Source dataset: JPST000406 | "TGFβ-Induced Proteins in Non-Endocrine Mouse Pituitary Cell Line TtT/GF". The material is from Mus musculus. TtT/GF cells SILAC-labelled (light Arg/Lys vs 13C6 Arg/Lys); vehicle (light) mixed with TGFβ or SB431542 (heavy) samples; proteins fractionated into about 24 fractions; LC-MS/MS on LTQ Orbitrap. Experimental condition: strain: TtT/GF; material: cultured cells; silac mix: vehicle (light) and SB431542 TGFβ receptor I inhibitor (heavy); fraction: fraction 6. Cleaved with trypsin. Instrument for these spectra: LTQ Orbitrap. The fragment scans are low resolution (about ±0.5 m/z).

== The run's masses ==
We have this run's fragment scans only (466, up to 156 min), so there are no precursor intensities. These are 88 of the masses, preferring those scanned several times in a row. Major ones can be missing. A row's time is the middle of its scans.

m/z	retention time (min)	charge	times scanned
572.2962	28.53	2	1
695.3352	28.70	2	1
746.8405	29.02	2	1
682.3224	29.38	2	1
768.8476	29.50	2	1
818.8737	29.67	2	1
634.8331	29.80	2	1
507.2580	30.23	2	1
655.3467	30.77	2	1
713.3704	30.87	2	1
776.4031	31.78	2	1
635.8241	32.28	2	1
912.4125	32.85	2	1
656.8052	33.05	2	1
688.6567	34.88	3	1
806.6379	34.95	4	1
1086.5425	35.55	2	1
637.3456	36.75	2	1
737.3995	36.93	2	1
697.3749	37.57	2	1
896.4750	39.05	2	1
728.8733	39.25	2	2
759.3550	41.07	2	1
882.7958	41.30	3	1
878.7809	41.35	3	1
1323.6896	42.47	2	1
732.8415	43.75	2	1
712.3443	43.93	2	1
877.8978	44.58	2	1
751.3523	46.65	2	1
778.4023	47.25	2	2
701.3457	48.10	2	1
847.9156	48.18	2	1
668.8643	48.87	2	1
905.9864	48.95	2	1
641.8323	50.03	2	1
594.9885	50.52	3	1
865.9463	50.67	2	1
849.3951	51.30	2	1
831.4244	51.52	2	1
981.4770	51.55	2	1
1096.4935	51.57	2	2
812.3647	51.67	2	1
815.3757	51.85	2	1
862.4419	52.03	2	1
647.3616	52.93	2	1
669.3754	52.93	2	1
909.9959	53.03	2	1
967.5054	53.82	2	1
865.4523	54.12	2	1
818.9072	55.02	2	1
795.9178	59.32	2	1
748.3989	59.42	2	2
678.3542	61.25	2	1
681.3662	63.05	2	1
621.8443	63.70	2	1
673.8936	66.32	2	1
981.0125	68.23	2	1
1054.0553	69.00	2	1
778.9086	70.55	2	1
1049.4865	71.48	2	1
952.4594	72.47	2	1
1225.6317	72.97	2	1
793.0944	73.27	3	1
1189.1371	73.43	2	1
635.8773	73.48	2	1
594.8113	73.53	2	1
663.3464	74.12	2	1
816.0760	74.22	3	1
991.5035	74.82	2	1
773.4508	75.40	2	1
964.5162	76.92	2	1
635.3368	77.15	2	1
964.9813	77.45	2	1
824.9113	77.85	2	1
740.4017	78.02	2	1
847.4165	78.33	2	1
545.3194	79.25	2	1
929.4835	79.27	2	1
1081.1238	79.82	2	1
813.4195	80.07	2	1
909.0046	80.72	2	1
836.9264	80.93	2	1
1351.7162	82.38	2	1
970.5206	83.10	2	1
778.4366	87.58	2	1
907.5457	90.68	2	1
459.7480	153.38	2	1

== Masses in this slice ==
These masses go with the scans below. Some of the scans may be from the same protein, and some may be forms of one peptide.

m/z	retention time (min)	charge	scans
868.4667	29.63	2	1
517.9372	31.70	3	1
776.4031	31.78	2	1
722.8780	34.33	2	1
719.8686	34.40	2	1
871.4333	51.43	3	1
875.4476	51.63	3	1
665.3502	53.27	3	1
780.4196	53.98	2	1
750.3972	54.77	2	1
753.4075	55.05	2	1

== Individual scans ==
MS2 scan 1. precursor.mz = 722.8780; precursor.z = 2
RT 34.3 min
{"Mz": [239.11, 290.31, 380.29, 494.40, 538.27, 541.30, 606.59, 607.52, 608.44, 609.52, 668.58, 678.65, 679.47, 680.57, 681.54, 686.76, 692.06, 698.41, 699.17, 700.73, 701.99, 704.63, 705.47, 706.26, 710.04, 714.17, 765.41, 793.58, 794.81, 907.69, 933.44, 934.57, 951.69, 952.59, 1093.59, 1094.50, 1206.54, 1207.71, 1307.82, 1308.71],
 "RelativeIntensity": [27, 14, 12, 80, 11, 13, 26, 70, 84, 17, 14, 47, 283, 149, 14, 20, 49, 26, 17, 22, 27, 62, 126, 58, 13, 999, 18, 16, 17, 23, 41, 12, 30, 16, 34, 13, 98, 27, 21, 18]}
Interpretation: HTLGENIADNGGLK(+6.02) [secure, 99%]
Ion assignments: 494.40 -> y5; 907.69 -> y9; 1093.59 -> y11; 1206.54 -> y12; 1307.82 -> y13; 239.11 -> b2; 951.69 -> b9; 933.44 -> b9-H2O; 714.17 -> parent-H2O++; 952.59 -> b9 13C; 1094.50 -> y11 13C; 1207.71 -> y12 13C; 1308.71 -> y13 13C

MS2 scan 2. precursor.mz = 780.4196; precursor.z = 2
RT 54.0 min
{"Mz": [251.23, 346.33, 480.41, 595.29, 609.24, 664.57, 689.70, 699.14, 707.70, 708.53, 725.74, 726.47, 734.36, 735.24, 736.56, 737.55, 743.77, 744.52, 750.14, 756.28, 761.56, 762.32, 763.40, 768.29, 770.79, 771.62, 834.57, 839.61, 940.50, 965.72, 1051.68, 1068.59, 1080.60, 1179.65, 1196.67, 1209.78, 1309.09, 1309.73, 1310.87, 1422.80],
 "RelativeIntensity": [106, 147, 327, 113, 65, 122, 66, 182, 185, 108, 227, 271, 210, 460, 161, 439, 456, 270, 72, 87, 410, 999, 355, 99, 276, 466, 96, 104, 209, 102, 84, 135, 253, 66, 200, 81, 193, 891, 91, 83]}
Interpretation: HILQQTLMDEGLR(+6.02) [secure, 99%]
Ion assignments: 480.41 -> y4; 595.29 -> y5; 726.47 -> y6; 839.61 -> y7; 940.50 -> y8; 1068.59 -> y9; 1196.67 -> y10; 1309.73 -> y11; 1422.80 -> y12; 251.23 -> b2; 834.57 -> b7; 1080.60 -> b9; 1179.65 -> y10-NH3; 346.33 -> b3-H2O; 771.62 -> parent-H2O++; 1310.87 -> y11 13C

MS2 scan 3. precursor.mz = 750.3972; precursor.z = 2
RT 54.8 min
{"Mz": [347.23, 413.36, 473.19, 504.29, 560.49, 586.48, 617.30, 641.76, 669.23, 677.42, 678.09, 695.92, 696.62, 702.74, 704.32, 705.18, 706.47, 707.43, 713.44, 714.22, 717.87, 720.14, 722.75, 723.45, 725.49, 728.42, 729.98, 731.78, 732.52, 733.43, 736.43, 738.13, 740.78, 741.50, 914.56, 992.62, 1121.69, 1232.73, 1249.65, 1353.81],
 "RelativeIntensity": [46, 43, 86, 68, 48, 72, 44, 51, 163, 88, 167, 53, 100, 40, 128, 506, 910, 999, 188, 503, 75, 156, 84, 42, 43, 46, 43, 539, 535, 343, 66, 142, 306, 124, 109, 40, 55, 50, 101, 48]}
Interpretation: HLQEYQDLLNVK [probable, 90%]
Ion assignments: 473.19 -> y4; 586.48 -> y5; 992.62 -> y8; 1121.69 -> y9; 1249.65 -> y10; 914.56 -> b7; 1353.81 -> b11; 677.42 -> b11++; 1232.73 -> y10-NH3; 741.50 -> parent-H2O++

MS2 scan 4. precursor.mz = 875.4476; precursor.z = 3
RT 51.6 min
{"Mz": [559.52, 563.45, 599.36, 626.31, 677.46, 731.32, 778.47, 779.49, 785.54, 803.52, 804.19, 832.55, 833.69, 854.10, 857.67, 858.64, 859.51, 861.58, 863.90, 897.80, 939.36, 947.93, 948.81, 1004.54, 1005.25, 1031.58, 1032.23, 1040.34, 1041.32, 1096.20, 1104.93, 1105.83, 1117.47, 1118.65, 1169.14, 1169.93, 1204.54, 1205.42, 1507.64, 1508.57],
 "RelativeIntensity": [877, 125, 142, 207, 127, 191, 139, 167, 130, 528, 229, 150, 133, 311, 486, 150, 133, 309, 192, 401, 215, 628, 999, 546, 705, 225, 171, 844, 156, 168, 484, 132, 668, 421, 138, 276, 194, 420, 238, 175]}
Interpretation: SEAEEAITSFNGHK(+6.02)PPGSSEPITVK(+6.02) [secure, 99%]
Ion assignments: 563.45 -> y5; 779.49 -> y7; 1117.47 -> y11; 559.52 -> y11++; 626.31 -> y12++; 854.10 -> y16++; 897.80 -> y17++; 947.93 -> y18++; 1004.54 -> y19++; 1040.34 -> y20++; 1104.93 -> y21++; 1169.14 -> y22++; 1204.54 -> y23++; 1507.64 -> b14; 1031.58 -> b20++; 1118.65 -> y11 13C; 1508.57 -> b14 13C

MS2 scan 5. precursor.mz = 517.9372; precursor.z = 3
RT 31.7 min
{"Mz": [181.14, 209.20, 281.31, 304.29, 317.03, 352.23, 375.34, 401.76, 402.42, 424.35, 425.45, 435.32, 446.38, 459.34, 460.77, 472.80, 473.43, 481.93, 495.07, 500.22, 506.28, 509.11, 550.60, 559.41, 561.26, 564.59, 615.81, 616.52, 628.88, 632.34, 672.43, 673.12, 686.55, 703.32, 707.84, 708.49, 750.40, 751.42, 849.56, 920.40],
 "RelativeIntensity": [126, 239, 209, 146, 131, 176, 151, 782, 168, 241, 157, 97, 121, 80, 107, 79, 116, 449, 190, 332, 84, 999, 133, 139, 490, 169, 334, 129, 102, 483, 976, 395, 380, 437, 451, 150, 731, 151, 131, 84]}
Interpretation: HALLEADVAAHQDR(+6.02) [secure, 99%]
Ion assignments: 181.14 -> y1; 424.35 -> y3; 561.26 -> y4; 281.31 -> y4++; 632.34 -> y5; 317.03 -> y5++; 703.32 -> y6; 352.23 -> y6++; 401.76 -> y7++; 459.34 -> y8++; 495.07 -> y9++; 559.41 -> y10++; 615.81 -> y11++; 672.43 -> y12++; 707.84 -> y13++; 209.20 -> b2; 435.32 -> b4; 750.40 -> b7; 849.56 -> b8; 920.40 -> b9; 460.77 -> b9++; 628.88 -> b12++; 686.55 -> b13++; 304.29 -> b3-H2O; 751.42 -> b7 13C

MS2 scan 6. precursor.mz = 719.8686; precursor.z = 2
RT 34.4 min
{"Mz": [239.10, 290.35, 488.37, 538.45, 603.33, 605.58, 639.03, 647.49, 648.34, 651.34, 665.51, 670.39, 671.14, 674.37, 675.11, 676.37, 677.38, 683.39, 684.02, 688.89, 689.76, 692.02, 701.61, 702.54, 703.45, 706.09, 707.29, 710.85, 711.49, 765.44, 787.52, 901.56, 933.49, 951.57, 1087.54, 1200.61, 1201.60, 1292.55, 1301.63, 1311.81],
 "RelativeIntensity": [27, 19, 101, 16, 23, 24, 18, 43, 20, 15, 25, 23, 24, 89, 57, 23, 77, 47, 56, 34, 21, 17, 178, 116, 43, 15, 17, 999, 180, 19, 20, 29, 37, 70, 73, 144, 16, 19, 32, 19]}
Compared with scan 1, the neutral mass is about 6.02 Da lighter. Recurring here: scan 1's b2 and b9. Shifted by that mass: scan 1's y5 to 488.37, y9 to 901.56, y11 to 1087.54, y12 to 1200.61, y13 to 1301.63.
Interpretation: HTLGENIADNGGLK [secure, 99%]
Ion assignments: 488.37 -> y5; 603.33 -> y6; 674.37 -> y7; 787.52 -> y8; 901.56 -> y9; 1087.54 -> y11; 1200.61 -> y12; 1301.63 -> y13; 239.10 -> b2; 765.44 -> b7; 951.57 -> b9; 1292.55 -> b13; 933.49 -> b9-H2O; 710.85 -> parent-H2O++; 1201.60 -> y12 13C

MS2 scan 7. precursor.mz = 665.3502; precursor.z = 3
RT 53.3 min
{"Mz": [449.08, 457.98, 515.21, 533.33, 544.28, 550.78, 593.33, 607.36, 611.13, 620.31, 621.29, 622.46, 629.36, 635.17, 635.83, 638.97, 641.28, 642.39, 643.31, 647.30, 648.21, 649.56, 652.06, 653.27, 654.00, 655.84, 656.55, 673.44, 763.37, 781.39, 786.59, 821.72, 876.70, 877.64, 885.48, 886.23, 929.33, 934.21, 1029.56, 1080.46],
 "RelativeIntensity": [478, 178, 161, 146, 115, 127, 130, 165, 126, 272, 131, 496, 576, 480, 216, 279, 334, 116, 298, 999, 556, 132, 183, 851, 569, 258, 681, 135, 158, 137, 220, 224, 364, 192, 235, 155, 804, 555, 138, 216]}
Interpretation: HSQAVEELADQLEQTK(+6.02)R(+6.02) [secure, 99%]
Ion assignments: 544.28 -> y4; 673.44 -> y5; 786.59 -> y6; 457.98 -> y7++; 1029.56 -> y8; 515.21 -> y8++; 550.78 -> y9++; 607.36 -> y10++; 821.72 -> y14++; 885.48 -> y15++; 929.33 -> y16++; 781.39 -> b7; 1080.46 -> b10; 763.37 -> b7-H2O

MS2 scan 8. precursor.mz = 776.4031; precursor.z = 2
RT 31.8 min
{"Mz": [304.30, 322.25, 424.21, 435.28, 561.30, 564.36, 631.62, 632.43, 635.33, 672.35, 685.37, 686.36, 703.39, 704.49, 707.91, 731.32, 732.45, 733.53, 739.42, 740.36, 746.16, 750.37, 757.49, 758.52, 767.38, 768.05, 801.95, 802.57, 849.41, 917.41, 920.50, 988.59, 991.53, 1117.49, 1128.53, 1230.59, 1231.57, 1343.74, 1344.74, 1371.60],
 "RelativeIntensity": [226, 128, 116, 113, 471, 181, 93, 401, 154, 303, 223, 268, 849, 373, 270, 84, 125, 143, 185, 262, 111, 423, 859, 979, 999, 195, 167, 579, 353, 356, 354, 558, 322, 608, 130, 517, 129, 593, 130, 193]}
The same neutral mass as scan 5, at another charge and at about the same time. Shared peaks include that scan's b8, b9, y3, y4, y5, y6, y12++ and y13++.
Interpretation: HALLEADVAAHQDR(+6.02) [secure, 99%]
Ion assignments: 424.21 -> y3; 561.30 -> y4; 632.43 -> y5; 703.39 -> y6; 802.57 -> y7; 917.41 -> y8; 988.59 -> y9; 1117.49 -> y10; 1230.59 -> y11; 1343.74 -> y12; 672.35 -> y12++; 707.91 -> y13++; 322.25 -> b3; 435.28 -> b4; 564.36 -> b5; 635.33 -> b6; 750.37 -> b7; 849.41 -> b8; 920.50 -> b9; 991.53 -> b10; 1128.53 -> b11; 1371.60 -> b13; 685.37 -> y6-H2O; 304.30 -> b3-H2O; 732.45 -> b7-H2O; 686.36 -> y6-NH3 or b13++; 767.38 -> parent-H2O++; 704.49 -> y6 13C; 1231.57 -> y11 13C; 1344.74 -> y12 13C

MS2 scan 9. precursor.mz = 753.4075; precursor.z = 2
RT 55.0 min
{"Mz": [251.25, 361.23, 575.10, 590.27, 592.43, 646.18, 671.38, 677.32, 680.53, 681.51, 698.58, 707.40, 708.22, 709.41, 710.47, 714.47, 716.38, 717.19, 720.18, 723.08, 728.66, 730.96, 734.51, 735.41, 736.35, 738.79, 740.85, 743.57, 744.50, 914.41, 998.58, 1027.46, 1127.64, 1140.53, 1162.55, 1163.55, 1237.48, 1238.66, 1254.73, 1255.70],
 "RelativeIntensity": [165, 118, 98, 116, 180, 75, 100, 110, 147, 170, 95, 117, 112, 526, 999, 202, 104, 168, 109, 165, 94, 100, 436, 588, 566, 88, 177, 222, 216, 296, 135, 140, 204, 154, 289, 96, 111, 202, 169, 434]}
Relative to scan 3, the neutral mass is about 6.02 Da heavier. Shared peaks include that scan's b7 and b11++. Moved by the same mass: that scan's y5 to 592.43, y8 to 998.58, y9 to 1127.64, y10 to 1255.70.
Interpretation: HLQEYQDLLNVK(+6.02) [secure, 99%]
Ion assignments: 592.43 -> y5; 707.40 -> y6; 998.58 -> y8; 1127.64 -> y9; 1255.70 -> y10; 251.25 -> b2; 671.38 -> b5; 914.41 -> b7; 1027.46 -> b8; 1140.53 -> b9; 1254.73 -> b10; 677.32 -> b11++; 1238.66 -> y10-NH3; 361.23 -> b3-H2O

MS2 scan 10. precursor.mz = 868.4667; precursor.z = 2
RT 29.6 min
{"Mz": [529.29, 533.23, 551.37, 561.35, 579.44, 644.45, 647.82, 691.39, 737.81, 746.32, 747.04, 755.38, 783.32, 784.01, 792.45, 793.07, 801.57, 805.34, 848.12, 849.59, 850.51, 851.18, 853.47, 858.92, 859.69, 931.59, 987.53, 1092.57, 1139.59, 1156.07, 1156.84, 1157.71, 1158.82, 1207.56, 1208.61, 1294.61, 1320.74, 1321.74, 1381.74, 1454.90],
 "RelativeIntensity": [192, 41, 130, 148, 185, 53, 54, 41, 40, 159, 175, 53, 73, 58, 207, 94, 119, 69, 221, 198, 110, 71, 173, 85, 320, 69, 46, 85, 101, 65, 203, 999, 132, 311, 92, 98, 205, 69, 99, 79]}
Interpretation: LIQSHPESAEDLK(+6.02)EK(+6.02) [secure, 99%]
Ion assignments: 529.29 -> y4; 644.45 -> y5; 931.59 -> y8; 1157.71 -> y10; 1294.61 -> y11; 647.82 -> y11++; 1381.74 -> y12; 691.39 -> y12++; 579.44 -> b5; 805.34 -> b7; 1092.57 -> b10; 1207.56 -> b11; 1320.74 -> b12; 1454.90 -> b13; 792.45 -> b14++; 1139.59 -> y10-H2O; 561.35 -> b5-H2O; 551.37 -> a5; 859.69 -> parent-H2O++; 1158.82 -> y10 13C; 1208.61 -> b11 13C; 1321.74 -> b12 13C

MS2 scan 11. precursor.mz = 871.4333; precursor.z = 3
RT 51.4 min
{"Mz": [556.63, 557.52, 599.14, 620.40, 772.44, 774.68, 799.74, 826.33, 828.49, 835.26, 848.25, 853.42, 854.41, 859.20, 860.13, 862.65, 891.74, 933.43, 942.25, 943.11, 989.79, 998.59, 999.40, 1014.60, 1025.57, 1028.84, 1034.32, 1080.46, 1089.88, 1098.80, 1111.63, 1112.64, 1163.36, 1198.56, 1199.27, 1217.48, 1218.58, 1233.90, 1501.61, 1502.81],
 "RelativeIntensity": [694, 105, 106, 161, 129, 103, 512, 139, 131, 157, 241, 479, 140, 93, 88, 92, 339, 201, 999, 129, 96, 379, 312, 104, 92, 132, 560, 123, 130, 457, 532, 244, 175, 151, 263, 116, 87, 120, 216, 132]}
Relative to scan 4, the neutral mass is about 12.04 Da lighter. Shifted by that mass, divided by the ion's charge: scan 4's y12++ to 620.40, y17++ to 891.74, y18++ to 942.25, y19++ to 998.59, y20++ to 1034.32.
Interpretation: SEAEEAITSFNGHKPPGSSEPITVK [secure, 99%]
Ion assignments: 1014.60 -> y10; 1111.63 -> y11; 556.63 -> y11++; 620.40 -> y12++; 774.68 -> y15++; 891.74 -> y17++; 942.25 -> y18++; 998.59 -> y19++; 1034.32 -> y20++; 1098.80 -> y21++; 1163.36 -> y22++; 1198.56 -> y23++; 1501.61 -> b14; 1028.84 -> b20++; 1233.90 -> b24++; 599.14 -> b6-H2O; 799.74 -> b15++ or y23+++; 848.25 -> y16++ or b16++; 1112.64 -> y11 13C

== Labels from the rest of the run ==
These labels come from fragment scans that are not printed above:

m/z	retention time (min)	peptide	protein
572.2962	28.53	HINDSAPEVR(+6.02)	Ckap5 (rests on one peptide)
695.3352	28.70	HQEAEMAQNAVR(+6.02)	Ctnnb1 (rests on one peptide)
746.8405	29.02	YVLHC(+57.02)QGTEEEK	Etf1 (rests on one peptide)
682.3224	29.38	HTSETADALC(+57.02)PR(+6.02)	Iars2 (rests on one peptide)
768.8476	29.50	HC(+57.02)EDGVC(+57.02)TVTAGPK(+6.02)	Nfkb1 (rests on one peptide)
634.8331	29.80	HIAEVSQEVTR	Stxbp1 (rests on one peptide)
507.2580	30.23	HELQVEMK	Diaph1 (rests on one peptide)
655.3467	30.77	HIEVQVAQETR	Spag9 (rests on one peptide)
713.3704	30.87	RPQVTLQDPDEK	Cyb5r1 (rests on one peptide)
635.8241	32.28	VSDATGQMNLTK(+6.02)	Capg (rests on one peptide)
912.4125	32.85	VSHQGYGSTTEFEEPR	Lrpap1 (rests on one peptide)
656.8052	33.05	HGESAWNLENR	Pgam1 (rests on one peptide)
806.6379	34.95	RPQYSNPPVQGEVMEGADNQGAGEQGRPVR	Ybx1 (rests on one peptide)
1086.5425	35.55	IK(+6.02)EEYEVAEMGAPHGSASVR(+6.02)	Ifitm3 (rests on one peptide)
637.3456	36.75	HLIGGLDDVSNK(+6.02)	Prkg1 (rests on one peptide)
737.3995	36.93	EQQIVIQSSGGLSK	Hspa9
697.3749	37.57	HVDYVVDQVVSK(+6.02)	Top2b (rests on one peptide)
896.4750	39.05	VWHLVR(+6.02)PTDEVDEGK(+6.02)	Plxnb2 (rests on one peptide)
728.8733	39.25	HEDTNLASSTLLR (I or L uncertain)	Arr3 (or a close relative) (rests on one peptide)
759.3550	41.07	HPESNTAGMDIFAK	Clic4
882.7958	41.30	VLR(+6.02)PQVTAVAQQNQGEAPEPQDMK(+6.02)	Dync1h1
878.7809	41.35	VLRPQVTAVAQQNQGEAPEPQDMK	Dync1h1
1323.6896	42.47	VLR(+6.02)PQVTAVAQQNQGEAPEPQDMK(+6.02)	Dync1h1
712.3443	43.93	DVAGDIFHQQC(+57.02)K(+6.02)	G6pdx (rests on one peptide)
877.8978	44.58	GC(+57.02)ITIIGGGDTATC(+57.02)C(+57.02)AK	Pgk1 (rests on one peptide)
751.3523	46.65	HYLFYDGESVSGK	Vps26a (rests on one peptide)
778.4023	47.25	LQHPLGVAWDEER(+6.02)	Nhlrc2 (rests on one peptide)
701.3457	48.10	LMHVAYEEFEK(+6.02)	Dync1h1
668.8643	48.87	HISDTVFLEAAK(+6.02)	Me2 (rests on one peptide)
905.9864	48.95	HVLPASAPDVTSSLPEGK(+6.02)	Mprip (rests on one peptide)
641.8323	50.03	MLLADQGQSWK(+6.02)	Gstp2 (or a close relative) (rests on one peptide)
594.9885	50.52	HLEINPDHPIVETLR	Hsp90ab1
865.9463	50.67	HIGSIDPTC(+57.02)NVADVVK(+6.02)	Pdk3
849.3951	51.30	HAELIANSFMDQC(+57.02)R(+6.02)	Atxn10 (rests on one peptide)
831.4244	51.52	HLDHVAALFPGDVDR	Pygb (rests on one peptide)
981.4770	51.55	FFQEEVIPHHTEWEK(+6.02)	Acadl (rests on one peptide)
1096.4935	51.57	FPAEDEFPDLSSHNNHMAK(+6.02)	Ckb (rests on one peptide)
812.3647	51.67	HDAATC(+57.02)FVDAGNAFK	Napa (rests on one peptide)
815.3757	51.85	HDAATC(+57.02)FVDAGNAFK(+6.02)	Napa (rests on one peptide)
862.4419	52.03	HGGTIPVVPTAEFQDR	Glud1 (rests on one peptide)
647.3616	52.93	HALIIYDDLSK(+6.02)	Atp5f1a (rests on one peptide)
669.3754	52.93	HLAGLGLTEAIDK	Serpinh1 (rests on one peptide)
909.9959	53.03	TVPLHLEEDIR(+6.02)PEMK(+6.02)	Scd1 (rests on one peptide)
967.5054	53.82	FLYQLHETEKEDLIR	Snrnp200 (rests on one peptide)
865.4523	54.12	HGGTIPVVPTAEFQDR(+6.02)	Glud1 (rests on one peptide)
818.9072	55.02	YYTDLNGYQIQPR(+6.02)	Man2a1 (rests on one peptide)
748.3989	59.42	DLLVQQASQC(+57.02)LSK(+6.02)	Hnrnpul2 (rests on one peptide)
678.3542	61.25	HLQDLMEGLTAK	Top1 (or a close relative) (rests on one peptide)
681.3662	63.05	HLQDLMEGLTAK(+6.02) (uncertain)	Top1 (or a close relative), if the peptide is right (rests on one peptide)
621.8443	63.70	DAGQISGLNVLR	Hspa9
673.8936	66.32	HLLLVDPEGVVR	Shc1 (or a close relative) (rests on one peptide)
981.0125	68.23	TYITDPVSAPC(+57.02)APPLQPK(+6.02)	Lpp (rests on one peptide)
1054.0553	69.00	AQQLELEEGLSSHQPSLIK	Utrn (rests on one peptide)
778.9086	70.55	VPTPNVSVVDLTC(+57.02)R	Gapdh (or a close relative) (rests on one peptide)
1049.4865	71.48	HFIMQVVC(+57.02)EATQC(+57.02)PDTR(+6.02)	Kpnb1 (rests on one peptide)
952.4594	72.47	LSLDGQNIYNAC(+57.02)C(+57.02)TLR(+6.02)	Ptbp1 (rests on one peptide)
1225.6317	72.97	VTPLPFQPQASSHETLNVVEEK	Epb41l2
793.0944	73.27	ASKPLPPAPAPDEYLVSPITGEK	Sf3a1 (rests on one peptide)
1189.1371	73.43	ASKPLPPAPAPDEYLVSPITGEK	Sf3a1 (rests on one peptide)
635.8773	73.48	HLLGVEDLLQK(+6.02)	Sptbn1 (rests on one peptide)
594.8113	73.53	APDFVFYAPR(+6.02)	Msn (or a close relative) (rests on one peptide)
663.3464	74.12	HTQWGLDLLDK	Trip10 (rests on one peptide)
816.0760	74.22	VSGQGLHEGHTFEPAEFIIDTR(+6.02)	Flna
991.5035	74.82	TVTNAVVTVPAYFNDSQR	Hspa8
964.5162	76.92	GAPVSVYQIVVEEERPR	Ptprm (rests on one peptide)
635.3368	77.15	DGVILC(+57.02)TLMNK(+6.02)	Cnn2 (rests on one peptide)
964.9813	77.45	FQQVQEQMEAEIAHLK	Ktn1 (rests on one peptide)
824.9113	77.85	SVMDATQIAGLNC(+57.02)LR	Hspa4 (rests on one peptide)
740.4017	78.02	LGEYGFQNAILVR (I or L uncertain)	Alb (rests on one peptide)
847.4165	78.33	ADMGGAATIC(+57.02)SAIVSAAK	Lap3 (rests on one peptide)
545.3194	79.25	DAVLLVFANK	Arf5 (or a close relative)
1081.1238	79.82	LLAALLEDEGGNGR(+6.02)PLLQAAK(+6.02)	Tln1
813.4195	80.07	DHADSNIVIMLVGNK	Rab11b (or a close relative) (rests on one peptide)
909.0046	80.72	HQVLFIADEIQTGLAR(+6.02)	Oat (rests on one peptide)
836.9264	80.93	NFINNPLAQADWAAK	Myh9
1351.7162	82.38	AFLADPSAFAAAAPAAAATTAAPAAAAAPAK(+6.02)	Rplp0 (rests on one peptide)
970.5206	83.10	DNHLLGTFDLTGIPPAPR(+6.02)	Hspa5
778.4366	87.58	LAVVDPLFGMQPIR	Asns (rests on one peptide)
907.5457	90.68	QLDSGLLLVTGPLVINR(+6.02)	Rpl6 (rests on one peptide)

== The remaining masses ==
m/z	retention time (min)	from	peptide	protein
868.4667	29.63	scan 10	LIQSHPESAEDLK(+6.02)EK(+6.02)	Sptan1
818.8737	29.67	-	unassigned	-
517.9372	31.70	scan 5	HALLEADVAAHQDR(+6.02)	Sptan1
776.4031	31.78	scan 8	HALLEADVAAHQDR(+6.02)	Sptan1
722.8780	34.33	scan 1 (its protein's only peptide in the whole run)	HTLGENIADNGGLK(+6.02)	Ece1 (rests on one peptide)
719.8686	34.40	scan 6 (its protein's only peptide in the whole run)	HTLGENIADNGGLK	Ece1 (rests on one peptide)
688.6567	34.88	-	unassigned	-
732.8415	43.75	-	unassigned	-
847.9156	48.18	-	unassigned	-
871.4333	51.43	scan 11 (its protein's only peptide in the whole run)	SEAEEAITSFNGHKPPGSSEPITVK	Elavl1 (rests on one peptide)
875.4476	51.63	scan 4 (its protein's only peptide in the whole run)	SEAEEAITSFNGHK(+6.02)PPGSSEPITVK(+6.02)	Elavl1 (rests on one peptide)
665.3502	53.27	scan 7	HSQAVEELADQLEQTK(+6.02)R(+6.02)	Myh9
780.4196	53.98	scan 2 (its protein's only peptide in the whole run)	HILQQTLMDEGLR(+6.02)	Nab2 (rests on one peptide)
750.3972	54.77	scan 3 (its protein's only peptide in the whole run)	HLQEYQDLLNVK	Gfap (rests on one peptide)
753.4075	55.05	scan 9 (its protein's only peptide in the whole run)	HLQEYQDLLNVK(+6.02)	Gfap (rests on one peptide)
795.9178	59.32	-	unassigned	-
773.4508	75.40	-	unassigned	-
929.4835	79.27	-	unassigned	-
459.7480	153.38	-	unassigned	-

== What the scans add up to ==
- Scans 5, 8 and 10: 2 peptides of Spectrin alpha chain, non-erythrocytic 1 (Sptan1, P16546). These scans cover residues 720-733 and 1299-1313 of its 2472 residues.